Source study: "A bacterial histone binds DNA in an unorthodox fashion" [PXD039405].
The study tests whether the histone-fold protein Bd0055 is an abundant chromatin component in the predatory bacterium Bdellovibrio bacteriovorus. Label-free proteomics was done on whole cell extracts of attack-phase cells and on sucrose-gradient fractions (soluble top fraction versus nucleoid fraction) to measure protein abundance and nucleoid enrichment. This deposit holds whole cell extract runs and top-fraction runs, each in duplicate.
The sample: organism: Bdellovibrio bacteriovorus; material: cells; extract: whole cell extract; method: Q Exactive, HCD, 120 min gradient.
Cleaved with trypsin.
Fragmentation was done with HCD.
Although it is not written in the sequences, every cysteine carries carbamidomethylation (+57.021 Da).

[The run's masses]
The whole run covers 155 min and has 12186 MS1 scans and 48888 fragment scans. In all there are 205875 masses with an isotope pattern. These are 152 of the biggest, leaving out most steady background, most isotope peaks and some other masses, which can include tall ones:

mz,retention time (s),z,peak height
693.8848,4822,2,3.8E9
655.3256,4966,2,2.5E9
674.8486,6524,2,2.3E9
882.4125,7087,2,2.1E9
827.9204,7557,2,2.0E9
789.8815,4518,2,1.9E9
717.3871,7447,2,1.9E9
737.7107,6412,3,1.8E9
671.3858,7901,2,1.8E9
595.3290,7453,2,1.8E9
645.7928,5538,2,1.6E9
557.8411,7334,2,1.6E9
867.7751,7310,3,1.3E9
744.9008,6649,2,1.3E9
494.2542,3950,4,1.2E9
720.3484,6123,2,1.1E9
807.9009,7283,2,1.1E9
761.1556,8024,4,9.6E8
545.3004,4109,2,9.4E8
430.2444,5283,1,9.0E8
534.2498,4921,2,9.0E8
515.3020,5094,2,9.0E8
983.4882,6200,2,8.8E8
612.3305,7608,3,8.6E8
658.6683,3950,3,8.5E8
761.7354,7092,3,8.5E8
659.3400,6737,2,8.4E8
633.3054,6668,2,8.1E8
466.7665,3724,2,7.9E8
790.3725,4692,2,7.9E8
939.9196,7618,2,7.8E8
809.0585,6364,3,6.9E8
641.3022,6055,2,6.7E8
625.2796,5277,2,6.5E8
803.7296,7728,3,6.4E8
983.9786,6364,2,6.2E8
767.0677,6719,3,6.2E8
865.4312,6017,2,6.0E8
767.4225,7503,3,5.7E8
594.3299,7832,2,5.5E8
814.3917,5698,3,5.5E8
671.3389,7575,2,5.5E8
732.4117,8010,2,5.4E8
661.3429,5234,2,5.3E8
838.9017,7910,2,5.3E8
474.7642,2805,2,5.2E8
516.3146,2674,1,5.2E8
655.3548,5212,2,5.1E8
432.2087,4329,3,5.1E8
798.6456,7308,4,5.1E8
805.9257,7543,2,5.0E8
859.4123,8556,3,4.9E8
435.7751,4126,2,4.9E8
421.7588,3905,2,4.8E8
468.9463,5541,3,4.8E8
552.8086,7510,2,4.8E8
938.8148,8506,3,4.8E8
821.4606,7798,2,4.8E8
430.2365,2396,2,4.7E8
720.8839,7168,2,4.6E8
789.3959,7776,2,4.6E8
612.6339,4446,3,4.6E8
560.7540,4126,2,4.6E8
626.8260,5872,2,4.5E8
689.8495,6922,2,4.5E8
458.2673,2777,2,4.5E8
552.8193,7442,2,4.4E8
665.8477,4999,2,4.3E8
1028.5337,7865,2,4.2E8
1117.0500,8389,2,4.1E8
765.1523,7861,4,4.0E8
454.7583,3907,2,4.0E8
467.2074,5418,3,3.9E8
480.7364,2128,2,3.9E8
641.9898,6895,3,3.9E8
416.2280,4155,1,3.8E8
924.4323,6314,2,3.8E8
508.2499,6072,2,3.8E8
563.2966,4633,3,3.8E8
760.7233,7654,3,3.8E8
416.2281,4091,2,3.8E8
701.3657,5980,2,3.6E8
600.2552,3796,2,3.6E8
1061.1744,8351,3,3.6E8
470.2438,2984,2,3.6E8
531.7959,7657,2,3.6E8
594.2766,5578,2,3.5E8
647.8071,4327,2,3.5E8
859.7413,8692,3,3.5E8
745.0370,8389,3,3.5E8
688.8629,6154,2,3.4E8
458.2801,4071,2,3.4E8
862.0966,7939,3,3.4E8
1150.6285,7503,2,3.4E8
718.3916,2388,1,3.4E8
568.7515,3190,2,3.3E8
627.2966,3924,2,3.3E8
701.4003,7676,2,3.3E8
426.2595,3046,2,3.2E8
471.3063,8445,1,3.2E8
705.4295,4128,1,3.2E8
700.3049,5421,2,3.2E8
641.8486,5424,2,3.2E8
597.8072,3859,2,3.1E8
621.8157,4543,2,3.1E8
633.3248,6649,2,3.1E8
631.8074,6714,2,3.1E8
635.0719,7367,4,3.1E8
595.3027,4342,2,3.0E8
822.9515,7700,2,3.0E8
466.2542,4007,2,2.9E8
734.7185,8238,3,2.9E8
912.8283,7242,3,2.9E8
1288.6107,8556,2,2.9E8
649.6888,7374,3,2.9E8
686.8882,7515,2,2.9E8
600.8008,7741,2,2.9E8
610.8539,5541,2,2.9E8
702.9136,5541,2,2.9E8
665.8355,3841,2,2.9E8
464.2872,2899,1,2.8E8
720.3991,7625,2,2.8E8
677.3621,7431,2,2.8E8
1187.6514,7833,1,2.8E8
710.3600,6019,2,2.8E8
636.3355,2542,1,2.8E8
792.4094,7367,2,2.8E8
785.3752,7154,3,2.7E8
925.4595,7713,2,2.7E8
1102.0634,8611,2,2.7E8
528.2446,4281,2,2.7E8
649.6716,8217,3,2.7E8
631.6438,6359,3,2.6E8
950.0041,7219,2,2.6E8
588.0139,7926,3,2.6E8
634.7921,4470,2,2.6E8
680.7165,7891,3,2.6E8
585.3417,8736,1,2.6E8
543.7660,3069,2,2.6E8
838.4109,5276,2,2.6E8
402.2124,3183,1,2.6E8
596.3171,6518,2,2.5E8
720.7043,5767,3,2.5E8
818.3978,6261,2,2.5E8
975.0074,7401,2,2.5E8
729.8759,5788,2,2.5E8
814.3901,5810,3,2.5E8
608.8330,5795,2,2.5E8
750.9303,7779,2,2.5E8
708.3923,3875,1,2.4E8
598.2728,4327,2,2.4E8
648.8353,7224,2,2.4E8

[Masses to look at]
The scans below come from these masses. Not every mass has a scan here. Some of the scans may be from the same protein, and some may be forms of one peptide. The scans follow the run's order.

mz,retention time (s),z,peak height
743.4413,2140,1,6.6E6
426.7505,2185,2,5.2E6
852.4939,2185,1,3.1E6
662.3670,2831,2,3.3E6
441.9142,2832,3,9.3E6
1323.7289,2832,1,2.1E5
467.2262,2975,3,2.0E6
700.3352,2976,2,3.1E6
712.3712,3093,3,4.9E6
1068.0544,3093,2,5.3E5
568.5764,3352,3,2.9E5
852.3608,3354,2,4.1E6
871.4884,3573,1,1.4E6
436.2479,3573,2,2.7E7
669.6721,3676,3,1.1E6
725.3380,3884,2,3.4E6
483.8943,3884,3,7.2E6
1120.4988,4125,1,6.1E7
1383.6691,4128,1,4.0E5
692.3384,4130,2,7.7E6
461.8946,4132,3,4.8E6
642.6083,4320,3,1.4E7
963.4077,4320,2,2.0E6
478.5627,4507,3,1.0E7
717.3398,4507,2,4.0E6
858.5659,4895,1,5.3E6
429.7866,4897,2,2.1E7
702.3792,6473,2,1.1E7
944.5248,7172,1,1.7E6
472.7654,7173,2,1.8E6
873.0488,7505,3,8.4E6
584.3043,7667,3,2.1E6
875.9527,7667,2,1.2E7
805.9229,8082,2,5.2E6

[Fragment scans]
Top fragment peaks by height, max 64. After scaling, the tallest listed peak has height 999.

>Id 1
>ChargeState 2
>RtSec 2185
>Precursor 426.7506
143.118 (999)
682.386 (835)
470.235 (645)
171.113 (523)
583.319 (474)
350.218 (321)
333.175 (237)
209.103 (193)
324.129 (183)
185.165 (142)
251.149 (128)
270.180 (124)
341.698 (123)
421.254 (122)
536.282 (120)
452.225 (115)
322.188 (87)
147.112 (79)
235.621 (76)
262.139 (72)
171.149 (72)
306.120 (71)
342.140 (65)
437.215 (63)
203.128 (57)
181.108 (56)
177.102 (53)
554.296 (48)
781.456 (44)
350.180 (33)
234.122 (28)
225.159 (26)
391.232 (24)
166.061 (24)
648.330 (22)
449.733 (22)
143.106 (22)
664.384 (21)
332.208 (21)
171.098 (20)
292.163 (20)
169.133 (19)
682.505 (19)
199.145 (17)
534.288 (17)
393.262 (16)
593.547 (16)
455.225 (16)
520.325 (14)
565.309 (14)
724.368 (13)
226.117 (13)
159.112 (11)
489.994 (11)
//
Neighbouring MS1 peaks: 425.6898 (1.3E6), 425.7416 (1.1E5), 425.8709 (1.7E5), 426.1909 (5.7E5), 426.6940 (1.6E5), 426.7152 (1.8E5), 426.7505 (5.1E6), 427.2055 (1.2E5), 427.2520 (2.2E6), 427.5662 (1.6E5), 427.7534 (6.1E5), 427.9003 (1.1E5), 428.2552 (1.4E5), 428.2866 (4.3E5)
Annotated peaks:
| m/z | ion |
|---|---|
| 147.112 | y1 |
| 262.139 | y2 |
| 333.175 | y3 |
| 470.235 | y4 |
| 235.621 | y4(2+) |
| 583.319 | y5 |
| 292.163 | y5(2+) |
| 682.386 | y6 |
| 341.698 | y6(2+) |
| 781.456 | y7 |
| 391.232 | y7(2+) |
| 171.113 | b2 |
| 270.180 | b3 |
| 520.325 | b5 |
| 452.225 | y4-H2O |
| 565.309 | y5-H2O |
| 143.118 | a2 |
| 171.149 | internal VV-CO |
| 181.108 | internal HA-CO |
| 199.145 | internal VV |
| 209.103 | internal HA |
| 251.149 | internal IH |
| 322.188 | internal IHA |
| 324.129 | internal HAD |
| 350.218 | internal VIH |
| 421.254 | internal VIHA |
| 437.215 | internal IHAD |
Best match: AVVIHADK - firm, 99%
From: Superoxide dismutase [Cu-Zn] (sodC, Q6MR06)

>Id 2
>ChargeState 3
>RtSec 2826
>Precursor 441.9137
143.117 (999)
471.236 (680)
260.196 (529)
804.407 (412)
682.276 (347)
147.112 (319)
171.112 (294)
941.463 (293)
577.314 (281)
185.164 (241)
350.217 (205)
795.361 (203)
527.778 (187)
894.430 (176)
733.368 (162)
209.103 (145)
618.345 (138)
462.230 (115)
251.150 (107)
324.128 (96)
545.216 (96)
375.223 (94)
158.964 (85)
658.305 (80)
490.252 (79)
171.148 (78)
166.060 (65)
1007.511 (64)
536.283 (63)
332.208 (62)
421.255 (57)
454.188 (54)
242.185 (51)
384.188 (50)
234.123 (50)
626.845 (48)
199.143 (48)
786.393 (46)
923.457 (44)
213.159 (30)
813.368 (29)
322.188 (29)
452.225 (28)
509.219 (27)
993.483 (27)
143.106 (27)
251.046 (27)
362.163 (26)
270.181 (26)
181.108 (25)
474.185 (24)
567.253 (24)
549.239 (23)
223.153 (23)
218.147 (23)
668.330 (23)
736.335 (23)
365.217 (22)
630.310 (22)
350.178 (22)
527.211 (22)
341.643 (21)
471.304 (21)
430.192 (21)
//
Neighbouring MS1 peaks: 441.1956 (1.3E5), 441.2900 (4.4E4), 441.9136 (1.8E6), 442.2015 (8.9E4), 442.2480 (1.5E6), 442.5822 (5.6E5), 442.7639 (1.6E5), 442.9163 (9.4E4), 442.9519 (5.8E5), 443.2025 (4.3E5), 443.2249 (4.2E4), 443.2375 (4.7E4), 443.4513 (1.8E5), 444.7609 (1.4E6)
Compared with scan 1, the neutral mass is about 471.23 Da heavier. The peaks in common include scan 1's b2, b3 and y1. Moved by the same mass, divided by the ion's charge: scan 1's y2 to 733.368 (y6 here), y3 to 804.407 (y7 here), y4 to 941.463 (y8 here), y4(2+) to 471.236 (y8(2+) here), y5(2+) to 527.778 (y9(2+) here).
Annotated peaks:
| m/z | ion |
|---|---|
| 147.112 | y1 |
| 260.196 | y2 |
| 375.223 | y3 |
| 490.252 | y4 |
| 618.345 | y5 |
| 733.368 | y6 |
| 804.407 | y7 |
| 941.463 | y8 |
| 471.236 | y8(2+) |
| 527.778 | y9(2+) |
| 577.314 | y10(2+) |
| 626.845 | y11(2+) |
| 171.112 | b2 |
| 270.181 | b3 |
| 786.393 | y7-H2O |
| 923.457 | y8-H2O |
| 462.230 | y8-H2O(2+) |
| 143.117 | a2 |
| 242.185 | a3 |
| 171.148 | internal VV-CO |
| 181.108 | internal HA-CO |
| 185.164 | internal VI-CO |
| 199.143 | internal VV |
| 209.103 | internal HA |
| 213.159 | internal VI |
| 223.153 | internal IH-CO |
| 251.150 | internal IH |
| 322.188 | internal IHA |
| 324.128 | internal HAD |
| 350.217 | internal VIH |
| 421.255 | internal VIHA |
| 430.192 | internal ADKD |
| 452.225 | internal HADK |
| 474.185 | internal DKDD |
Best match: AVVIHADKDDLK - firm, 99%
From: Superoxide dismutase [Cu-Zn] (sodC, Q6MR06)

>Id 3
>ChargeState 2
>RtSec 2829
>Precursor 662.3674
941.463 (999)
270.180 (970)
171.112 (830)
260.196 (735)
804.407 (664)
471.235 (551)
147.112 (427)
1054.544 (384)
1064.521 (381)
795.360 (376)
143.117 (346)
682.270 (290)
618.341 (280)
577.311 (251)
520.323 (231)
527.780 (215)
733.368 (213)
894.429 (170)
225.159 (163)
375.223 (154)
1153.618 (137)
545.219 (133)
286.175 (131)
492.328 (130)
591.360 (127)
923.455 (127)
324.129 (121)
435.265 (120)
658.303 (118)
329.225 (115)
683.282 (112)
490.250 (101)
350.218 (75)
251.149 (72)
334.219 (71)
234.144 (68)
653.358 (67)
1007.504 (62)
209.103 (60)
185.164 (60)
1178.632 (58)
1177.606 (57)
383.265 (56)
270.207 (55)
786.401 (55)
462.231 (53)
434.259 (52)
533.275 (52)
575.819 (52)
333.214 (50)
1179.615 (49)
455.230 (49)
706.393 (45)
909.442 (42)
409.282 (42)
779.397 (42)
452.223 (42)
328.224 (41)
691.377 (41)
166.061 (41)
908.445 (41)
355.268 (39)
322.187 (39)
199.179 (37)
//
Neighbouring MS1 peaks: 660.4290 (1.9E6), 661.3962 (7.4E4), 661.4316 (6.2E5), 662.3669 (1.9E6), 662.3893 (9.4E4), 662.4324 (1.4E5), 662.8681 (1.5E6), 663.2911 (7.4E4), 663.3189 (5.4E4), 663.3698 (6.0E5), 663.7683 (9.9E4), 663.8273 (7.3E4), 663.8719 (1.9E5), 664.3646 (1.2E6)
The same neutral mass as scan 2, at another charge and at about the same time. Recurring here: scan 2's y4, y5, y6, y7, y8, y8(2+), y9(2+) and y10(2+).
Annotated peaks:
| m/z | ion |
|---|---|
| 147.112 | y1 |
| 260.196 | y2 |
| 375.223 | y3 |
| 490.250 | y4 |
| 618.341 | y5 |
| 733.368 | y6 |
| 804.407 | y7 |
| 941.463 | y8 |
| 471.235 | y8(2+) |
| 1054.544 | y9 |
| 527.780 | y9(2+) |
| 1153.618 | y10 |
| 577.311 | y10(2+) |
| 171.112 | b2 |
| 270.180 | b3 |
| 383.265 | b4 |
| 520.323 | b5 |
| 591.360 | b6 |
| 706.393 | b7 |
| 1177.606 | b11 |
| 786.401 | y7-H2O |
| 923.455 | y8-H2O |
| 462.231 | y8-H2O(2+) |
| 143.117 | a2 |
| 355.268 | a4 |
| 492.328 | a5 |
| 653.358 | prec-H2O(2+) |
| 209.103 | internal HA |
| 251.149 | internal IH |
| 322.187 | internal IHA |
| 324.129 | internal HAD |
| 350.218 | internal VIH |
| 452.223 | internal HADK |
Best match: AVVIHADKDDLK - firm, 99%
From: Superoxide dismutase [Cu-Zn] (sodC, Q6MR06)

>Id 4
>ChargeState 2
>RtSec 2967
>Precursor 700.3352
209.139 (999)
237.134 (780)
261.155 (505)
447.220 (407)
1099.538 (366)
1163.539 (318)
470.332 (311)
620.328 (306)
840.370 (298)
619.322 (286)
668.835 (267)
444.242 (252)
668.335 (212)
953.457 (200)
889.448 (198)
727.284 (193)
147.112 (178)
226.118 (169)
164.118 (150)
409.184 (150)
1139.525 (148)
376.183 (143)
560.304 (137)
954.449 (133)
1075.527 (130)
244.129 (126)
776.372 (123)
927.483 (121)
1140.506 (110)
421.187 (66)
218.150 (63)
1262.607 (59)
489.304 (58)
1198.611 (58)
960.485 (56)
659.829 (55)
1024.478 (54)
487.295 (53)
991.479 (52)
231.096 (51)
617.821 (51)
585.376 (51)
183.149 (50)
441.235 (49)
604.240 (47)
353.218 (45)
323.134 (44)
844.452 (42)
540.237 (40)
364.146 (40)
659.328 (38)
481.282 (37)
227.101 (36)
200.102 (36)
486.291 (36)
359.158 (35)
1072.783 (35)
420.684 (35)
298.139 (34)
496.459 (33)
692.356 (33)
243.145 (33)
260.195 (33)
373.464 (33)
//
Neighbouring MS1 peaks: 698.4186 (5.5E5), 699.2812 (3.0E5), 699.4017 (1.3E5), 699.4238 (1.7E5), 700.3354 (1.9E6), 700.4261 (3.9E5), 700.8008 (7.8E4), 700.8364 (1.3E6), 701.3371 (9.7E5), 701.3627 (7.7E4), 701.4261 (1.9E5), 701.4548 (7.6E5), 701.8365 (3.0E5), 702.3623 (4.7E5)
Annotated peaks:
| m/z | ion |
|---|---|
| 147.112 | y1 |
| 261.155 | y2 |
| 376.183 | y3 |
| 447.220 | y4 |
| 560.304 | y5 |
| 844.452 | y8 |
| 991.479 | y9 |
| 1163.539 | y11 |
| 1262.607 | y12 |
| 237.134 | b2 |
| 409.184 | b4 |
| 727.284 | b7 |
| 364.146 | b7(2+) |
| 840.370 | b8 |
| 420.684 | b8(2+) |
| 953.457 | b9 |
| 1024.478 | b10 |
| 1139.525 | b11 |
| 243.145 | y2-H2O |
| 244.129 | y2-NH3 |
| 359.158 | y3-NH3 |
| 1099.538 | y11-CH4SO |
| 1198.611 | y12-CH4SO |
| 776.372 | b8-CH4SO |
| 889.448 | b9-CH4SO |
| 960.485 | b10-CH4SO |
| 209.139 | a2 |
| 668.335 | prec-CH4SO(2+) |
| 668.835 | prec-CH4SO(2+) M+1 |
Best match: HVGDM(ox)GNLIADNK - firm, 99%
From: Superoxide dismutase [Cu-Zn] (sodC, Q6MR06)

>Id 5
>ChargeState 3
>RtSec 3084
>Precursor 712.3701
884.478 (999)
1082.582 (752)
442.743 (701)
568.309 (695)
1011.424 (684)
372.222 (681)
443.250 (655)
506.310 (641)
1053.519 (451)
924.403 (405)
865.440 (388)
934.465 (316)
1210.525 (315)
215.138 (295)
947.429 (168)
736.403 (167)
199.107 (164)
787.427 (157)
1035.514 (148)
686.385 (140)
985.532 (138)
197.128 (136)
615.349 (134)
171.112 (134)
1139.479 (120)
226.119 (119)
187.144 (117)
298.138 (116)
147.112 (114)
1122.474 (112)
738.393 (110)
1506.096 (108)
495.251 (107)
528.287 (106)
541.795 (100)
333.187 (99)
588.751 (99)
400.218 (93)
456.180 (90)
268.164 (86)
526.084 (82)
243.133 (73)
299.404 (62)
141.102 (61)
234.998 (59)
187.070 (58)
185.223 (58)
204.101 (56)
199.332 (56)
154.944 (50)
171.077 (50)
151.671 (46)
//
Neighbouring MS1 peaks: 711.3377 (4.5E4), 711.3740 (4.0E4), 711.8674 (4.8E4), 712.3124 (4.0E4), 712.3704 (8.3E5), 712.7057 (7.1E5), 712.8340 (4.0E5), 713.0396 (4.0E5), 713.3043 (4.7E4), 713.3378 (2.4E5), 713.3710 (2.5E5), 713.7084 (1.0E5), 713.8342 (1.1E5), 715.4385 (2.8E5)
Annotated peaks:
| m/z | ion |
|---|---|
| 147.112 | y1 |
| 372.222 | y3 |
| 615.349 | y6 |
| 686.385 | y7 |
| 787.427 | y8 |
| 884.478 | y9 |
| 442.743 | y9(2+) |
| 985.532 | y10 |
| 1082.582 | y11 |
| 541.795 | y11(2+) |
| 400.218 | b4 |
| 568.309 | b6 |
| 333.187 | b7(2+) |
| 736.403 | b8 |
| 865.440 | b9 |
| 1053.519 | b11 |
| 934.465 | b10-H2O |
| 1035.514 | b11-H2O |
| 171.112 | internal TP-CO |
| 199.107 | internal TP |
| 226.119 | internal PQ |
| 298.138 | internal EAP |
Best match: KAEAPAPAESTPTPTATAAPQK - firm, 99%
From: Superoxide dismutase [Cu-Zn] (sodC, Q6MR06)

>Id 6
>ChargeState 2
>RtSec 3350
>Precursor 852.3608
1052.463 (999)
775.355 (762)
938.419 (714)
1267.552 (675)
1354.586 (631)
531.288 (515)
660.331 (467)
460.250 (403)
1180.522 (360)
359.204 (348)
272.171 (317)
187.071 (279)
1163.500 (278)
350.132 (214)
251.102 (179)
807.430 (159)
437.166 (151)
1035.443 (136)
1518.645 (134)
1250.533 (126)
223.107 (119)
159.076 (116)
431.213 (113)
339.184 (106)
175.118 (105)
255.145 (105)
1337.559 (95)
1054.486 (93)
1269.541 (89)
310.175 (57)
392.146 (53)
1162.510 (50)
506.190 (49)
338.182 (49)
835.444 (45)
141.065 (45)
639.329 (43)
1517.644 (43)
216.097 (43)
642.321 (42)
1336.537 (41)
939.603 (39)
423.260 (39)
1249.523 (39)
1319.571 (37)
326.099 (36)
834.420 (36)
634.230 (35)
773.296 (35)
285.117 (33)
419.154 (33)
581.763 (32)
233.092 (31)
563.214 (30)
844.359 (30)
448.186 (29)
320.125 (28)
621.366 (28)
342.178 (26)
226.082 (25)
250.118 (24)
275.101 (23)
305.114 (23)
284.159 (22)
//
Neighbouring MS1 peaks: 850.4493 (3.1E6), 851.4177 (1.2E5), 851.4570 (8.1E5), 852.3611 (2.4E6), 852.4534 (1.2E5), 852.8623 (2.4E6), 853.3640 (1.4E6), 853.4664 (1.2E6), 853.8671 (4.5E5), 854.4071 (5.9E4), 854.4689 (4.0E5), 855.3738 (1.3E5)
Annotated peaks:
| m/z | ion |
|---|---|
| 175.118 | y1 |
| 272.171 | y2 |
| 359.204 | y3 |
| 460.250 | y4 |
| 531.288 | y5 |
| 660.331 | y6 |
| 775.355 | y7 |
| 938.419 | y8 |
| 1052.463 | y9 |
| 1180.522 | y10 |
| 1267.552 | y11 |
| 1354.586 | y12 |
| 1517.644 | y13 |
| 187.071 | b2 |
| 350.132 | b3 |
| 437.166 | b4 |
| 255.145 | y2-NH3 |
| 342.178 | y3-NH3 |
| 642.321 | y6-H2O |
| 1035.443 | y9-NH3 |
| 1162.510 | y10-H2O |
| 1163.500 | y10-NH3 |
| 581.763 | y10-H2O(2+) |
| 1250.533 | y11-NH3 |
| 1337.559 | y12-NH3 |
| 419.154 | b4-H2O |
| 506.190 | b5-H2O |
| 159.076 | a2 |
| 216.097 | internal SQ |
| 223.107 | internal YS-CO |
| 233.092 | internal YS-H2O |
| 251.102 | internal YS |
Best match: GEYSSQNYDEATSPR - firm, 99%
From: Putative serine/threonine protein phosphatase (Bd2641, Q6MJX5)

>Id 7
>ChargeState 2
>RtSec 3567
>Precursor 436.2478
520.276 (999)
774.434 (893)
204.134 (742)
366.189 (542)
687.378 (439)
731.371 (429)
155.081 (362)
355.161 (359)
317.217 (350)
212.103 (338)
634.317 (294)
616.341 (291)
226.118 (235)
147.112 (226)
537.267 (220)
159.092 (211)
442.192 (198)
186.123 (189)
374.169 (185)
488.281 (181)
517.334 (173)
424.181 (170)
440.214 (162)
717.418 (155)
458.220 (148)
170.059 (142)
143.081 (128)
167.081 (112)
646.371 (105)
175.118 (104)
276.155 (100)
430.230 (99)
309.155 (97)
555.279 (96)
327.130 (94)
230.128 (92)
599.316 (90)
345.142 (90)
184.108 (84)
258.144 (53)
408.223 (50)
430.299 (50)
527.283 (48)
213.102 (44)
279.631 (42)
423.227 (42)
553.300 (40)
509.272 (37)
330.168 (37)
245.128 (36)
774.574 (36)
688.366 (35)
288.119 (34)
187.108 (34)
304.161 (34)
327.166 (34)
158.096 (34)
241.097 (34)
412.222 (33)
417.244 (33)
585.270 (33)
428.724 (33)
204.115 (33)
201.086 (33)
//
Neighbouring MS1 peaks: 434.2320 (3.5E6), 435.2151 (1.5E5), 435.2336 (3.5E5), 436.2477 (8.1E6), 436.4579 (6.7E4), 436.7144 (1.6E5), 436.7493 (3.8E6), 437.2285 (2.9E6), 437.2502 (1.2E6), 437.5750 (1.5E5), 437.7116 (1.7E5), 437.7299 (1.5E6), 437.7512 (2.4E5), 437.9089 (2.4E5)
Annotated peaks:
| m/z | ion |
|---|---|
| 147.112 | y1 |
| 204.134 | y2 |
| 317.217 | y3 |
| 430.299 | y4 |
| 517.334 | y5 |
| 646.371 | y6 |
| 717.418 | y7 |
| 774.434 | y8 |
| 155.081 | b2 |
| 226.118 | b3 |
| 355.161 | b4 |
| 442.192 | b5 |
| 555.279 | b6 |
| 186.123 | y2-H2O |
| 187.108 | y2-NH3 |
| 424.181 | b5-H2O |
| 537.267 | b6-H2O |
| 327.166 | a4 |
| 527.283 | a6 |
| 201.086 | internal AE |
| 288.119 | internal AES |
| 330.168 | internal ESI |
| 345.142 | internal GAES |
Best match: PGAESIIGK - firm, 99%
From: Superoxide dismutase [Cu-Zn] (sodC, Q6MR06)

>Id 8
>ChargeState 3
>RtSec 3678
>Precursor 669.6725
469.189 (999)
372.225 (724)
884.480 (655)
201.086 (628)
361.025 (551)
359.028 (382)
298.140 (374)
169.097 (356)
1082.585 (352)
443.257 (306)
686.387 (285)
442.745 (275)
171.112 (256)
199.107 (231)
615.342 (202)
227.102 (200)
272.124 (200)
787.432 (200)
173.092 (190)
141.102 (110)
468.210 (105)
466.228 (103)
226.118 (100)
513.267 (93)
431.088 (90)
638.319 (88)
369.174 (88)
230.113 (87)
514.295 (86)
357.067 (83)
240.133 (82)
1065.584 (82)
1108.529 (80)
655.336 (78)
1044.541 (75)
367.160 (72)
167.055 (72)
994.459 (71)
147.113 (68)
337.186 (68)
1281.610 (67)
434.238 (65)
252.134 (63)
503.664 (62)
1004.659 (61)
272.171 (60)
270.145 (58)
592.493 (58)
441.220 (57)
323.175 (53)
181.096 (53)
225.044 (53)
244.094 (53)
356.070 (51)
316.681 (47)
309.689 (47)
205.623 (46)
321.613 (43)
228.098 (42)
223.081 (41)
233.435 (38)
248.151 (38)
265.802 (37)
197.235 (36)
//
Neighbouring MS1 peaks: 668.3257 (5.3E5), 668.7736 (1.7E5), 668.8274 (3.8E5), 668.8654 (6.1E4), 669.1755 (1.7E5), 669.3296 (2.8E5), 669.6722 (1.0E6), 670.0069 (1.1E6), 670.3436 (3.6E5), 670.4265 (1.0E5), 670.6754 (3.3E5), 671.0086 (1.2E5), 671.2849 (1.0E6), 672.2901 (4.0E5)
Relative to scan 5, the neutral mass is about 128.09 Da lighter. Shared peaks include scan 5's y1, y3, y6, y7, y8, y9, y9(2+) and y11. Moved by the same mass: scan 5's b4 to 272.124 (b3 here).
Annotated peaks:
| m/z | ion |
|---|---|
| 147.113 | y1 |
| 372.225 | y3 |
| 443.257 | y4 |
| 514.295 | y5 |
| 615.342 | y6 |
| 686.387 | y7 |
| 787.432 | y8 |
| 884.480 | y9 |
| 442.745 | y9(2+) |
| 1082.585 | y11 |
| 201.086 | b2 |
| 272.124 | b3 |
| 369.174 | b4 |
| 434.238 | y9-NH3(2+) |
| 173.092 | a2 |
| 141.102 | internal AP-CO |
| 169.097 | internal AP |
| 171.112 | internal TP-CO |
| 181.096 | internal TP-H2O |
| 199.107 | internal TP |
| 226.118 | internal PQ |
| 240.133 | internal APA |
| 252.134 | internal PTA-H2O |
| 270.145 | internal PTA |
| 298.140 | internal EAP |
| 337.186 | internal APAP |
| 466.228 | internal PAPAE |
| 513.267 | internal PTATAA |
Best match: AEAPAPAESTPTPTATAAPQK - firm, 99%
From: Superoxide dismutase [Cu-Zn] (sodC, Q6MR06)

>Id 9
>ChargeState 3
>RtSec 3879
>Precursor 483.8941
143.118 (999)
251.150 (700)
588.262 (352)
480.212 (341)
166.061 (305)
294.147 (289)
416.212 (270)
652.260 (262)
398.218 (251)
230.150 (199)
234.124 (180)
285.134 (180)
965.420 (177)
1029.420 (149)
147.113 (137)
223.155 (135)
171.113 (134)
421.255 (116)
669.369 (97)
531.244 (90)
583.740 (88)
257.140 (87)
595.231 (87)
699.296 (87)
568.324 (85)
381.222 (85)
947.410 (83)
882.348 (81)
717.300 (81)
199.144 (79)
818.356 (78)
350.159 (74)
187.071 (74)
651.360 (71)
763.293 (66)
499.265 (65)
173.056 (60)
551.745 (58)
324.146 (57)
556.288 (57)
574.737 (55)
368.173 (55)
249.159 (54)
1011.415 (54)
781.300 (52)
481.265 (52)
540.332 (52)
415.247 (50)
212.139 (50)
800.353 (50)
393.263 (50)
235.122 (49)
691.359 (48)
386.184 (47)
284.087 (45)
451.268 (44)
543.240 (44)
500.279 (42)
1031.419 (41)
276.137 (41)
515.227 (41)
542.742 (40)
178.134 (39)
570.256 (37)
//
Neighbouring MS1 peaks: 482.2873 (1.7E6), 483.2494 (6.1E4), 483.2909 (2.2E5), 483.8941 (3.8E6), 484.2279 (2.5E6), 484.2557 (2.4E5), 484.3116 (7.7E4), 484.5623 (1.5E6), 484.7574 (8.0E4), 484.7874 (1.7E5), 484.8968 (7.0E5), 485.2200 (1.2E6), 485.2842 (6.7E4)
Annotated peaks:
| m/z | ion |
|---|---|
| 147.113 | y1 |
| 294.147 | y2 |
| 480.212 | y4 |
| 595.231 | y5 |
| 652.260 | y6 |
| 781.300 | y7 |
| 882.348 | y8 |
| 1029.420 | y9 |
| 583.740 | y10(2+) |
| 171.113 | b2 |
| 421.255 | b4 |
| 568.324 | b5 |
| 669.369 | b6 |
| 230.150 | y2-CH4SO |
| 276.137 | y2-H2O |
| 416.212 | y4-CH4SO |
| 531.244 | y5-CH4SO |
| 588.262 | y6-CH4SO |
| 717.300 | y7-CH4SO |
| 763.293 | y7-H2O |
| 818.356 | y8-CH4SO |
| 965.420 | y9-CH4SO |
| 1011.415 | y9-H2O |
| 551.745 | y10-CH4SO(2+) |
| 574.737 | y10-H2O(2+) |
| 651.360 | b6-H2O |
| 143.118 | a2 |
| 393.263 | a4 |
| 540.332 | a5 |
| 368.173 | internal HFT-H2O |
| 386.184 | internal HFT |
| 398.218 | internal IHF |
| 499.265 | internal IHFT |
| 515.227 | internal HFTE |
Best match: GIIHFTEGDGEM(ox)K - firm, 99%
From: Superoxide dismutase [Cu-Zn] (sodC, Q6MR06)

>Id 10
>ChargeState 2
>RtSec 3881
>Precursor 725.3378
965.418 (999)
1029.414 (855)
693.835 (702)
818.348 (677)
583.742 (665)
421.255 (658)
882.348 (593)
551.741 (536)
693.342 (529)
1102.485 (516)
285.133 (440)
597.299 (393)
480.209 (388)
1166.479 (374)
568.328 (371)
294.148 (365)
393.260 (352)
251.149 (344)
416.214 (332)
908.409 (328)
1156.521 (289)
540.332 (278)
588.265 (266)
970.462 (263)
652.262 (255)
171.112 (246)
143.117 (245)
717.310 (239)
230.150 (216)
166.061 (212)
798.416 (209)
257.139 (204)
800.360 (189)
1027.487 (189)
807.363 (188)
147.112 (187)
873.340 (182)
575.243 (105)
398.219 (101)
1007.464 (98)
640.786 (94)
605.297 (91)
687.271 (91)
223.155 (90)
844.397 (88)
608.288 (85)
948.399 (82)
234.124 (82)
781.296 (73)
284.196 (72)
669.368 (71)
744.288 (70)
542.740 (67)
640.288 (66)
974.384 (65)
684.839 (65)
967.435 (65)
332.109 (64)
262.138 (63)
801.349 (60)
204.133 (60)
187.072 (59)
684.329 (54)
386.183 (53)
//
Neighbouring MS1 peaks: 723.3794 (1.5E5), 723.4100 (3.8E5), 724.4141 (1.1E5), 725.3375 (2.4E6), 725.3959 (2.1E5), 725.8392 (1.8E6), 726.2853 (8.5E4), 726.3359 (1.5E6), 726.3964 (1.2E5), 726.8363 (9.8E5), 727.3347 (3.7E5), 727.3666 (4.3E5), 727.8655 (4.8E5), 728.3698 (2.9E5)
Same neutral mass as scan 9, in a different charge state and at about the same time. Shared peaks include that scan's y1, y2, y4, y6, y7, y8, y9 and y10(2+).
Annotated peaks:
| m/z | ion |
|---|---|
| 147.112 | y1 |
| 294.148 | y2 |
| 480.209 | y4 |
| 652.262 | y6 |
| 781.296 | y7 |
| 882.348 | y8 |
| 1029.414 | y9 |
| 1166.479 | y10 |
| 583.742 | y10(2+) |
| 640.288 | y11(2+) |
| 171.112 | b2 |
| 284.196 | b3 |
| 421.255 | b4 |
| 568.328 | b5 |
| 669.368 | b6 |
| 798.416 | b7 |
| 970.462 | b9 |
| 1027.487 | b10 |
| 1156.521 | b11 |
| 230.150 | y2-CH4SO |
| 416.214 | y4-CH4SO |
| 588.265 | y6-CH4SO |
| 818.348 | y8-CH4SO |
| 965.418 | y9-CH4SO |
| 1102.485 | y10-CH4SO |
| 551.741 | y10-CH4SO(2+) |
| 608.288 | y11-CH4SO(2+) |
| 143.117 | a2 |
| 393.260 | a4 |
| 540.332 | a5 |
| 693.342 | prec-CH4SO(2+) |
| 386.183 | internal HFT |
| 398.219 | internal IHF |
| 640.786 | y11(2+) M+1 |
Best match: GIIHFTEGDGEM(ox)K - firm, 99%
From: Superoxide dismutase [Cu-Zn] (sodC, Q6MR06)

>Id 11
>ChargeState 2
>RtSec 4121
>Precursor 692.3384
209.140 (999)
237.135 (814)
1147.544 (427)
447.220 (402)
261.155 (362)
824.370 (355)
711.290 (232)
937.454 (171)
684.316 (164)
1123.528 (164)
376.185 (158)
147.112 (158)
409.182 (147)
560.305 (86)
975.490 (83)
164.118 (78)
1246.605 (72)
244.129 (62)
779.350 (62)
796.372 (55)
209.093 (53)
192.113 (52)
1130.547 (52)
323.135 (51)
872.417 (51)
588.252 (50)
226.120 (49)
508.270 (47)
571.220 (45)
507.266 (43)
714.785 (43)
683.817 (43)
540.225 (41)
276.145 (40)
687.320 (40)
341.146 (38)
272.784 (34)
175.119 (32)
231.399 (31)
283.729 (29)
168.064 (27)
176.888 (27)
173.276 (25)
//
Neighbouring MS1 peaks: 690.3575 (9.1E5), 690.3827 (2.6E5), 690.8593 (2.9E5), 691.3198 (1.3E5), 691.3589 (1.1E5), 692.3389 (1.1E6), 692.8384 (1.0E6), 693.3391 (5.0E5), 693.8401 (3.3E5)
Against scan 4, this peptide measures about 15.99 Da lighter. Recurring here: that scan's b2, b4, y1, y2, y3, y4 and y5. Shifted by that mass: scan 4's b7 to 711.290, b8 to 824.370, b9 to 937.454, b11 to 1123.528, y9 to 975.490.
Annotated peaks:
| m/z | ion |
|---|---|
| 147.112 | y1 |
| 261.155 | y2 |
| 376.185 | y3 |
| 447.220 | y4 |
| 560.305 | y5 |
| 975.490 | y9 |
| 1147.544 | y11 |
| 1246.605 | y12 |
| 237.135 | b2 |
| 409.182 | b4 |
| 540.225 | b5 |
| 711.290 | b7 |
| 824.370 | b8 |
| 937.454 | b9 |
| 1123.528 | b11 |
| 244.129 | y2-NH3 |
| 276.145 | b3-H2O |
| 209.140 | a2 |
| 796.372 | a8 |
| 683.817 | prec-NH3(2+) |
Best match: HVGDMGNLIADNK - firm, 99%
From: Superoxide dismutase [Cu-Zn] (sodC, Q6MR06)

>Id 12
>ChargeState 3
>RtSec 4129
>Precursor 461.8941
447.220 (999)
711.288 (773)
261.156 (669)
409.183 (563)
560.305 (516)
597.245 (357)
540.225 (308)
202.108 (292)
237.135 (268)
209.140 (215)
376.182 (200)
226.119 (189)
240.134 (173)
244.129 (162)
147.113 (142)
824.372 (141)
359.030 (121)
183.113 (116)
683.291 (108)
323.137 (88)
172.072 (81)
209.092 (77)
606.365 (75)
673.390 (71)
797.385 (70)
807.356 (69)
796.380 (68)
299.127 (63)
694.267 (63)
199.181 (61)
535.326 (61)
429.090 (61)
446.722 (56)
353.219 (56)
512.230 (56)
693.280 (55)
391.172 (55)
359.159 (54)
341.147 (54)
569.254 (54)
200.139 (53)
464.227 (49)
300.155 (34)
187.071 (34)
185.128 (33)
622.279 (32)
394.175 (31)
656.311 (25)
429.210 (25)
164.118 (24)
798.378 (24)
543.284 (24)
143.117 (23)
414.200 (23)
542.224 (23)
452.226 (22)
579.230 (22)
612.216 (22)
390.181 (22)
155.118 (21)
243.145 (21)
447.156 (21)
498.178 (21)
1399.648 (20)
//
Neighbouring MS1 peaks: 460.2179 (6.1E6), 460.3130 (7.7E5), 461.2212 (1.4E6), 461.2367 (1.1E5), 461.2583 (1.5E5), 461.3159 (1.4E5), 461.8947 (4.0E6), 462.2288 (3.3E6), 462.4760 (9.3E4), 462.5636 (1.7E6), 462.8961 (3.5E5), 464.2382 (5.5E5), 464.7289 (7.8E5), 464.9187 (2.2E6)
The same neutral mass as scan 11, in a different charge state and at about the same time. Recurring here: scan 11's b5, b7, b8, y1, y2, y3, y4 and y5.
Annotated peaks:
| m/z | ion |
|---|---|
| 147.113 | y1 |
| 261.156 | y2 |
| 376.182 | y3 |
| 447.220 | y4 |
| 560.305 | y5 |
| 673.390 | y6 |
| 237.135 | b2 |
| 409.183 | b4 |
| 540.225 | b5 |
| 597.245 | b6 |
| 299.127 | b6(2+) |
| 711.288 | b7 |
| 824.372 | b8 |
| 243.145 | y2-H2O |
| 244.129 | y2-NH3 |
| 359.159 | y3-NH3 |
| 429.210 | y4-H2O |
| 543.284 | y5-NH3 |
| 391.172 | b4-H2O |
| 579.230 | b6-H2O |
| 693.280 | b7-H2O |
| 694.267 | b7-NH3 |
| 209.140 | a2 |
| 512.230 | a5 |
| 569.254 | a6 |
| 683.291 | a7 |
| 796.380 | a8 |
| 172.072 | internal GN |
| 185.128 | internal IA |
| 187.071 | internal AD |
| 300.155 | internal IAD |
| 414.200 | internal IADN |
| 797.385 | a8 M+1 |
Best match: HVGDMGNLIADNK - firm, 99%
From: Superoxide dismutase [Cu-Zn] (sodC, Q6MR06)

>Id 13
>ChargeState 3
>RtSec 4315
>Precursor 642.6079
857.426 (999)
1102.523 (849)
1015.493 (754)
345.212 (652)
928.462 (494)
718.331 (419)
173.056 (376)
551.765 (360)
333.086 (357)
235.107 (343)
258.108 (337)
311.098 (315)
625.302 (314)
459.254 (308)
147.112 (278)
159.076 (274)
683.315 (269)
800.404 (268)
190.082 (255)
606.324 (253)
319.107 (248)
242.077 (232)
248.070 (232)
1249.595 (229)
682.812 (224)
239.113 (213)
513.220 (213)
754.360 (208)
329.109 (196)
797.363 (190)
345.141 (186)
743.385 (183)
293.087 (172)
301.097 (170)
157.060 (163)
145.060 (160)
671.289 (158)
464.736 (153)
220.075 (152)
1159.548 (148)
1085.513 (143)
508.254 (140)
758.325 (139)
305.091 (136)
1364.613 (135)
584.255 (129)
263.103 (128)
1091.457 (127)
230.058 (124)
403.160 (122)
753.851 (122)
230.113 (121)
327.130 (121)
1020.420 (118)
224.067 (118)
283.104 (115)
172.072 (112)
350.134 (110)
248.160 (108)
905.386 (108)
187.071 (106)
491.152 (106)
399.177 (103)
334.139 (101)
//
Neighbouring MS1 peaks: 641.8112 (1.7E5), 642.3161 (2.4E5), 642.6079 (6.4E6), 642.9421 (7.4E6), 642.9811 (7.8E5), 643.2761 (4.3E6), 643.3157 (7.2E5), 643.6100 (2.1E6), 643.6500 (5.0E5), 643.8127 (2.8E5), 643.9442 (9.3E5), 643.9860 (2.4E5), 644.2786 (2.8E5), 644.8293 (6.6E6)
Annotated peaks:
| m/z | ion |
|---|---|
| 147.112 | y1 |
| 248.160 | y2 |
| 345.212 | y3 |
| 459.254 | y4 |
| 606.324 | y5 |
| 743.385 | y6 |
| 800.404 | y7 |
| 857.426 | y8 |
| 928.462 | y9 |
| 464.736 | y9(2+) |
| 1015.493 | y10 |
| 508.254 | y10(2+) |
| 1102.523 | y11 |
| 551.765 | y11(2+) |
| 1249.595 | y12 |
| 625.302 | y12(2+) |
| 1364.613 | y13 |
| 682.812 | y13(2+) |
| 718.331 | y14(2+) |
| 753.851 | y15(2+) |
| 797.363 | y16(2+) |
| 173.056 | b2 |
| 333.086 | b3 |
| 491.152 | b5 |
| 145.060 | a2 |
| 305.091 | a3 |
| 159.076 | internal SA |
| 187.071 | internal AD |
| 220.075 | internal CS-CO |
| 230.058 | internal CS-H2O |
| 230.113 | internal SAA |
| 235.107 | internal FS |
| 248.070 | internal CS |
| 258.108 | internal AAD |
| 263.103 | internal DF |
| 301.097 | internal CSA-H2O |
| 319.107 | internal CSA |
| 334.139 | internal ADF |
| 345.141 | internal SAAD |
| 350.134 | internal DFS |
| 399.177 | internal HFN |
| 683.315 | y13(2+) M+1 |
Best match: GDCSAADFSSAGGHFNPTK - firm, 99%
From: Superoxide dismutase [Cu-Zn] (sodC, Q6MR06)

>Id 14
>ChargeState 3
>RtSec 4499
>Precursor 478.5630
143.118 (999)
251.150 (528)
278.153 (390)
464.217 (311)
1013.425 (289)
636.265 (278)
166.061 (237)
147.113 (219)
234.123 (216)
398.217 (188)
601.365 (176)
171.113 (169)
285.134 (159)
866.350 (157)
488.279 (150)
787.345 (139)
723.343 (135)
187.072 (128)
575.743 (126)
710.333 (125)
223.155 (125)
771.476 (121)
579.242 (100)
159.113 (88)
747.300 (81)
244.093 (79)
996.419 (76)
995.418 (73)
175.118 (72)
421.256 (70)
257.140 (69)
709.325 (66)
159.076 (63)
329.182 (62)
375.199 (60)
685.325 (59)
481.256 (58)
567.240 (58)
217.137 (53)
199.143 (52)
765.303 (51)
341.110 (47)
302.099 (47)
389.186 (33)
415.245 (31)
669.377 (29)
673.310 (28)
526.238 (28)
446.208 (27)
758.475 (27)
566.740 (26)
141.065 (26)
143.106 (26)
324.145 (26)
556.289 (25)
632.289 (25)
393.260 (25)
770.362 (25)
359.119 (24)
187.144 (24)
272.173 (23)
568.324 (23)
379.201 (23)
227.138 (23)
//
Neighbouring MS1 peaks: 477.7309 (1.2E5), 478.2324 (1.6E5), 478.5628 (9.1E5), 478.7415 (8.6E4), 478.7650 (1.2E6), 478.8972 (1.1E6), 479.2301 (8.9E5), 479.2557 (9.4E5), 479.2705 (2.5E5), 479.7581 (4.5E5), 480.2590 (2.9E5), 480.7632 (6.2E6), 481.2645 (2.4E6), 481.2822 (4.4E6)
Compared with scan 9, the neutral mass is about 15.99 Da lighter. Recurring here: that scan's b2, b4, b5, b6 and y1. Moved by the same mass: that scan's y2 to 278.153, y4 to 464.217, y5 to 579.242, y6 to 636.265, y7 to 765.303.
Annotated peaks:
| m/z | ion |
|---|---|
| 147.113 | y1 |
| 278.153 | y2 |
| 464.217 | y4 |
| 579.242 | y5 |
| 636.265 | y6 |
| 765.303 | y7 |
| 866.350 | y8 |
| 1013.425 | y9 |
| 575.743 | y10(2+) |
| 632.289 | y11(2+) |
| 171.113 | b2 |
| 421.256 | b4 |
| 568.324 | b5 |
| 669.377 | b6 |
| 389.186 | y3-H2O |
| 446.208 | y4-H2O |
| 747.300 | y7-H2O |
| 995.418 | y9-H2O |
| 566.740 | y10-H2O(2+) |
| 143.118 | a2 |
| 393.260 | a4 |
| 223.155 | internal IH-CO |
| 251.150 | internal IH |
| 257.140 | internal HF-CO |
| 285.134 | internal HF |
| 302.099 | internal EGD |
| 359.119 | internal EGDG |
| 398.217 | internal IHF |
| 996.419 | y9-H2O M+1 |
Best match: GIIHFTEGDGEMK - firm, 99%
From: Superoxide dismutase [Cu-Zn] (sodC, Q6MR06)
Likely co-fragmented peptide: GEGLIIAER, 2+, precursor 479.27. Ions: y1 175.118, b2 187.072, b3 244.093, y3 375.199, y4 488.279, y5 601.365, y7 771.476

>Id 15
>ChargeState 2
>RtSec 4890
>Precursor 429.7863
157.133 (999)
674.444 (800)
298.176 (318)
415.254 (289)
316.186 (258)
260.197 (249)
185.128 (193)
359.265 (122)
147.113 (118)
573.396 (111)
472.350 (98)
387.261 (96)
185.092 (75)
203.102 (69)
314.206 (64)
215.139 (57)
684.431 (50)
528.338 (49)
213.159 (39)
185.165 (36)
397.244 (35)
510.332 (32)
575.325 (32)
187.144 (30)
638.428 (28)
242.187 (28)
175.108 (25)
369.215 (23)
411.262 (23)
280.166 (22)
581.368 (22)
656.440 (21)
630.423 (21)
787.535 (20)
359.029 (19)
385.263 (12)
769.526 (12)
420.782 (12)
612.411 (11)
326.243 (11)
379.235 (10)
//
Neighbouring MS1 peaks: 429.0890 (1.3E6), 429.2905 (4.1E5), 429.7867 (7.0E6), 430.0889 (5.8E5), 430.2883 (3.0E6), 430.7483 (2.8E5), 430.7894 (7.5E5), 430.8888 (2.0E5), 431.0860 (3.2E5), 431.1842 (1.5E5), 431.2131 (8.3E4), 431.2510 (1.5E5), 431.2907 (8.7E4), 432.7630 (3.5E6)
Annotated peaks:
| m/z | ion |
|---|---|
| 147.113 | y1 |
| 260.197 | y2 |
| 359.265 | y3 |
| 472.350 | y4 |
| 573.396 | y5 |
| 674.444 | y6 |
| 787.535 | y7 |
| 185.128 | b2 |
| 242.187 | y2-H2O |
| 656.440 | y6-H2O |
| 385.263 | y7-H2O(2+) |
| 369.215 | b4-H2O |
| 581.368 | b6-H2O |
| 157.133 | a2 |
| 420.782 | prec-H2O(2+) |
| 175.108 | internal TT-CO |
| 185.092 | internal TT-H2O |
| 185.165 | internal LV-CO |
| 187.144 | internal IT-CO |
| 203.102 | internal TT |
| 213.159 | internal LV |
| 215.139 | internal IT |
| 298.176 | internal ITT-H2O |
| 314.206 | internal TLV |
| 316.186 | internal ITT |
| 326.243 | internal LVI |
| 415.254 | internal TTLV |
Best match: AITTLVIK - firm, 99%
From: Superoxide dismutase [Cu-Zn] (sodC, Q6MR06)

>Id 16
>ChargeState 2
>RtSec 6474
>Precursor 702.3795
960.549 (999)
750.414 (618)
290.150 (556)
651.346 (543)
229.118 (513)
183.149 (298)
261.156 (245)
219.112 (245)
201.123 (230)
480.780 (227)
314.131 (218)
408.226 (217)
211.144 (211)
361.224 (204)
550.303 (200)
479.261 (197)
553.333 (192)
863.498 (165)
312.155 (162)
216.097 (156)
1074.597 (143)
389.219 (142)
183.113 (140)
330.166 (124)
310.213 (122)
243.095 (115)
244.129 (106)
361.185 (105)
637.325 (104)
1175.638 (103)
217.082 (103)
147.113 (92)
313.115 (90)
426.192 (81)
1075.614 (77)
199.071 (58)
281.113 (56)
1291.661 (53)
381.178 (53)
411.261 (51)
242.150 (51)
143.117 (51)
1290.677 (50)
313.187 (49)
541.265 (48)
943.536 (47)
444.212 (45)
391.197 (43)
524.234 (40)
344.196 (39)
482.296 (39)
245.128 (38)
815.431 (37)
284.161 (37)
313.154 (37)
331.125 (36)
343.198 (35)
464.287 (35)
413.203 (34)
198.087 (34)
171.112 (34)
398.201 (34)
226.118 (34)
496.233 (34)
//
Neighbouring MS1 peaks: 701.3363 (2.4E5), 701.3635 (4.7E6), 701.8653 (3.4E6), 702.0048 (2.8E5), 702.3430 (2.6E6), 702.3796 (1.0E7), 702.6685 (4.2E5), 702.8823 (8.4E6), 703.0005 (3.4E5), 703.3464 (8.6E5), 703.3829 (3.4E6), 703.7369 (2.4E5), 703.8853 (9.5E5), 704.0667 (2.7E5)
Annotated peaks:
| m/z | ion |
|---|---|
| 147.113 | y1 |
| 261.156 | y2 |
| 408.226 | y3 |
| 479.261 | y4 |
| 550.303 | y5 |
| 651.346 | y6 |
| 750.414 | y7 |
| 863.498 | y8 |
| 960.549 | y9 |
| 480.780 | y9(2+) |
| 1074.597 | y10 |
| 1175.638 | y11 |
| 1290.677 | y12 |
| 229.118 | b2 |
| 330.166 | b3 |
| 444.212 | b4 |
| 541.265 | b5 |
| 244.129 | y2-NH3 |
| 391.197 | y3-NH3 |
| 943.536 | y9-NH3 |
| 312.155 | b3-H2O |
| 426.192 | b4-H2O |
| 524.234 | b5-NH3 |
| 637.325 | b6-NH3 |
| 201.123 | a2 |
| 183.149 | internal PI-CO |
| 198.087 | internal TN-H2O |
| 199.071 | internal DT-H2O |
| 211.144 | internal PI |
| 216.097 | internal TN |
| 217.082 | internal DT |
| 219.112 | internal AF |
| 290.150 | internal AAF |
| 310.213 | internal PIV |
| 313.115 | internal DTN-H2O |
| 331.125 | internal DTN |
| 343.198 | internal VTAA |
| 411.261 | internal PIVT |
| 482.296 | internal PIVTA |
| 553.333 | internal PIVTAA |
Best match: IDTNPIVTAAFNK - firm, 99%
From: Putative serine/threonine protein phosphatase (Bd2641, Q6MJX5)

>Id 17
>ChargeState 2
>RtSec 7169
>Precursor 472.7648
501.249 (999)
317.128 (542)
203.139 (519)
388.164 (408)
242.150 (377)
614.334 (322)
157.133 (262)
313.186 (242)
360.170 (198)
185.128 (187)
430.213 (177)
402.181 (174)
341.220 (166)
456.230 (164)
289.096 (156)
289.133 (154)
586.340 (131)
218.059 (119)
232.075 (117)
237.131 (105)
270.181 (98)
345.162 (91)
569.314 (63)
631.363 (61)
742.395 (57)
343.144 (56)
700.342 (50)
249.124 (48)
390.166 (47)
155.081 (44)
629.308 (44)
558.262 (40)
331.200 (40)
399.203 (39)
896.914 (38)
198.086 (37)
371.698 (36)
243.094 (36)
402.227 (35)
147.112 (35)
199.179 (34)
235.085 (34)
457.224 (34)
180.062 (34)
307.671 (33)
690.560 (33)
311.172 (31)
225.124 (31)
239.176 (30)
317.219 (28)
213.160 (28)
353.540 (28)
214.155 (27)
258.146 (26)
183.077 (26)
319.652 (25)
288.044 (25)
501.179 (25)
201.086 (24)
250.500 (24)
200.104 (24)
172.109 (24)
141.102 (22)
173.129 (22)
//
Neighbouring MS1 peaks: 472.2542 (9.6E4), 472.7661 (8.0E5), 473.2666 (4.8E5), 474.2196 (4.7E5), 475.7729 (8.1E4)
Annotated peaks:
| m/z | ion |
|---|---|
| 203.139 | y2 |
| 331.200 | y3 |
| 185.128 | b2 |
| 345.162 | b3 |
| 402.181 | b4 |
| 501.249 | b5 |
| 614.334 | b6 |
| 742.395 | b7 |
| 313.186 | y3-H2O |
| 157.133 | a2 |
| 586.340 | a6 |
| 270.181 | internal GVI |
| 289.096 | internal ACG |
| 317.128 | internal CGV |
| 341.220 | internal VIQ |
| 388.164 | internal ACGV |
| 430.213 | internal CGVI |
Best match: IACGVIQAL - firm, 99%
From: Superoxide dismutase [Cu-Zn] (sodC, Q6MR06)

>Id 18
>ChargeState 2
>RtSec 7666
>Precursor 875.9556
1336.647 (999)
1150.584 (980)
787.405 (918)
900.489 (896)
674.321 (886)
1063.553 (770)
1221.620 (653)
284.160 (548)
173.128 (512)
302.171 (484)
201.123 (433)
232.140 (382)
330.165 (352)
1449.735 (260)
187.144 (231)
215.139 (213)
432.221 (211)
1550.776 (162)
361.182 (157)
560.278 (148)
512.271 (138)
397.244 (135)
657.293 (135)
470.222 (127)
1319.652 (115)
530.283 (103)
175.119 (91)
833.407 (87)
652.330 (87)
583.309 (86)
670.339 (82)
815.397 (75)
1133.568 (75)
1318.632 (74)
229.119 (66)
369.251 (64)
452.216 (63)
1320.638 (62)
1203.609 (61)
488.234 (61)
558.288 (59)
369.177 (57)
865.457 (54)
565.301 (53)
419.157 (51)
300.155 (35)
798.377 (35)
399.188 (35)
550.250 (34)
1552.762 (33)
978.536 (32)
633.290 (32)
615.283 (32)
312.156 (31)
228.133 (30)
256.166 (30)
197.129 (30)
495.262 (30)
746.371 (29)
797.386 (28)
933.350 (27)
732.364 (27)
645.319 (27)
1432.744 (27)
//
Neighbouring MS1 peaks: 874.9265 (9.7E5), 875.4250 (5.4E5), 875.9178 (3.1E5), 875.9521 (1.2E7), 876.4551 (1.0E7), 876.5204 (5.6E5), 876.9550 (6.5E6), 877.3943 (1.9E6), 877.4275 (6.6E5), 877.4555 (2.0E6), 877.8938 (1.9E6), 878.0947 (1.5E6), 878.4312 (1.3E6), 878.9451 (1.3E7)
Annotated peaks:
| m/z | ion |
|---|---|
| 175.119 | y1 |
| 232.140 | y2 |
| 361.182 | y3 |
| 432.221 | y4 |
| 560.278 | y5 |
| 674.321 | y6 |
| 787.405 | y7 |
| 900.489 | y8 |
| 1063.553 | y9 |
| 1150.584 | y10 |
| 1221.620 | y11 |
| 1336.647 | y12 |
| 1449.735 | y13 |
| 1550.776 | y14 |
| 201.123 | b2 |
| 302.171 | b3 |
| 530.283 | b5 |
| 657.293 | y6-NH3 |
| 1203.609 | y11-H2O |
| 1318.632 | y12-H2O |
| 284.160 | b3-H2O |
| 397.244 | b4-H2O |
| 512.271 | b5-H2O |
| 583.309 | b6-H2O |
| 670.339 | b7-H2O |
| 833.407 | b8-H2O |
| 173.128 | a2 |
| 187.144 | internal LT-CO |
| 197.129 | internal LT-H2O |
| 215.139 | internal LT |
| 228.133 | internal IN |
| 229.119 | internal LD |
| 300.155 | internal LDA |
| 312.156 | internal TLD-H2O |
| 330.165 | internal TLD |
Best match: SLTLDASYLINQAEGR - firm, 99%
From: Putative serine/threonine protein phosphatase (Bd2641, Q6MJX5)

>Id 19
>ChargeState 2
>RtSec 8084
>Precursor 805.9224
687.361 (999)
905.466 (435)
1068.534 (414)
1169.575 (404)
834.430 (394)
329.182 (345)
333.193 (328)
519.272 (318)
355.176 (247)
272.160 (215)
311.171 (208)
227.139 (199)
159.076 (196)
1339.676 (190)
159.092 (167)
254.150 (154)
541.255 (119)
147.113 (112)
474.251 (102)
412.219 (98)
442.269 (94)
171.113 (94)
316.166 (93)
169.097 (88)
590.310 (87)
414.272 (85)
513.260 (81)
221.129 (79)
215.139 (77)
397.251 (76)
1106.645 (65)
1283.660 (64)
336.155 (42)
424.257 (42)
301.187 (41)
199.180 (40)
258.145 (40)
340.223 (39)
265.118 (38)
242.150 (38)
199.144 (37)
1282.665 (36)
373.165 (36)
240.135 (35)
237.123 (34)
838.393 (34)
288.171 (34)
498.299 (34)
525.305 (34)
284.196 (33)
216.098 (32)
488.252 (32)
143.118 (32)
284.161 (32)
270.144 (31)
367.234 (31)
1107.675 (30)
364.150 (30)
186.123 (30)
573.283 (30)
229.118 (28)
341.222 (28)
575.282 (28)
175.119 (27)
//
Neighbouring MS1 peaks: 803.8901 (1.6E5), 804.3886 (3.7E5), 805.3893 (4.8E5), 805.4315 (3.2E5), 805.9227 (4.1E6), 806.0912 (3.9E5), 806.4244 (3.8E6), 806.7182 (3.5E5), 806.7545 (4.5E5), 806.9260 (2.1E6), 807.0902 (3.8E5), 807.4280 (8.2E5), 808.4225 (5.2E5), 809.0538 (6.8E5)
Annotated peaks:
| m/z | ion |
|---|---|
| 147.113 | y1 |
| 333.193 | y2 |
| 519.272 | y3 |
| 590.310 | y4 |
| 687.361 | y5 |
| 834.430 | y6 |
| 905.466 | y7 |
| 1068.534 | y8 |
| 1169.575 | y9 |
| 1282.665 | y10 |
| 1339.676 | y11 |
| 159.076 | b2 |
| 272.160 | b3 |
| 329.182 | b4 |
| 442.269 | b5 |
| 316.166 | y2-NH3 |
| 573.283 | y4-NH3 |
| 254.150 | b3-H2O |
| 311.171 | b4-H2O |
| 424.257 | b5-H2O |
| 525.305 | b6-H2O |
| 301.187 | a4 |
| 414.272 | a5 |
| 143.118 | internal LG-CO |
| 169.097 | internal PA |
| 171.113 | internal LG |
| 215.139 | internal LT |
| 237.123 | internal TY-CO |
| 242.150 | internal ALG |
| 265.118 | internal TY |
| 284.196 | internal LGL |
| 336.155 | internal TYA |
| 355.176 | internal PAW |
| 373.165 | internal WW |
| 541.255 | internal PAWW |
| 159.092 | immonium W |
Best match: SALGLTYAFPAWWK - firm, 99%
From: Putative serine/threonine protein phosphatase (Bd2641, Q6MJX5)

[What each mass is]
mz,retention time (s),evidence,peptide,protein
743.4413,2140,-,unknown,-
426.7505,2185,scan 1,AVVIHADK,sodC
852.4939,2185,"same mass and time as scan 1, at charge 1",AVVIHADK,sodC
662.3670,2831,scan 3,AVVIHADKDDLK,sodC
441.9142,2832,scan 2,AVVIHADKDDLK,sodC
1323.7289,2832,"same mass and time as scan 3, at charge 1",AVVIHADKDDLK,sodC
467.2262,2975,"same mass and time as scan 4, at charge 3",HVGDM(ox)GNLIADNK,sodC
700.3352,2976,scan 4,HVGDM(ox)GNLIADNK,sodC
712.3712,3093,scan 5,KAEAPAPAESTPTPTATAAPQK,sodC
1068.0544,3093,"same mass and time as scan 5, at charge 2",KAEAPAPAESTPTPTATAAPQK,sodC
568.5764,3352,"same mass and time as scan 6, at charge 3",GEYSSQNYDEATSPR,Putative serine/threonine protein phosphatase (Q6MJX5)
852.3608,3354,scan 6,GEYSSQNYDEATSPR,Putative serine/threonine protein phosphatase (Q6MJX5)
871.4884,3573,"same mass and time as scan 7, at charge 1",PGAESIIGK,sodC
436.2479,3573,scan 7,PGAESIIGK,sodC
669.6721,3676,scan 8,AEAPAPAESTPTPTATAAPQK,sodC
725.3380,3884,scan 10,GIIHFTEGDGEM(ox)K,sodC
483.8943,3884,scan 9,GIIHFTEGDGEM(ox)K,sodC
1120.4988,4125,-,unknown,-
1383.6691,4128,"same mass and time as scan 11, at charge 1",HVGDMGNLIADNK,sodC
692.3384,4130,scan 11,HVGDMGNLIADNK,sodC
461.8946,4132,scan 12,HVGDMGNLIADNK,sodC
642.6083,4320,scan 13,GDCSAADFSSAGGHFNPTK,sodC
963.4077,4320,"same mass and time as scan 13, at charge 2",GDCSAADFSSAGGHFNPTK,sodC
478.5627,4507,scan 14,GIIHFTEGDGEMK,sodC
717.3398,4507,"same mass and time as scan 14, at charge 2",GIIHFTEGDGEMK,sodC
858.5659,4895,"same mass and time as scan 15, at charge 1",AITTLVIK,sodC
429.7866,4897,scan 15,AITTLVIK,sodC
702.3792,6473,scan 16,IDTNPIVTAAFNK,Putative serine/threonine protein phosphatase (Q6MJX5)
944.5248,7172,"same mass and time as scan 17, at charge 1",IACGVIQAL,sodC
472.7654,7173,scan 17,IACGVIQAL,sodC
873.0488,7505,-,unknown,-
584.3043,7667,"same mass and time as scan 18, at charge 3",SLTLDASYLINQAEGR,Putative serine/threonine protein phosphatase (Q6MJX5)
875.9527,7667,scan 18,SLTLDASYLINQAEGR,Putative serine/threonine protein phosphatase (Q6MJX5)
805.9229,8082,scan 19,SALGLTYAFPAWWK,Putative serine/threonine protein phosphatase (Q6MJX5)

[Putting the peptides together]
- Scans 1, 2, 3, 4, 5, 7, 8, 9, 10, 11, 12, 13, 14, 15 and 17: 10 peptides of Superoxide dismutase [Cu-Zn] (sodC, Q6MR06). These scans cover residues 23-44, 59-71, 92-110, 122-134, 137-144, 150-170 and 181-189 of its 189 residues.
- Scans 6, 16, 18 and 19: 4 peptides of Putative serine/threonine protein phosphatase (Bd2641, Q6MJX5). These scans cover residues 555-570, 577-590 and 597-624 of its 668 residues.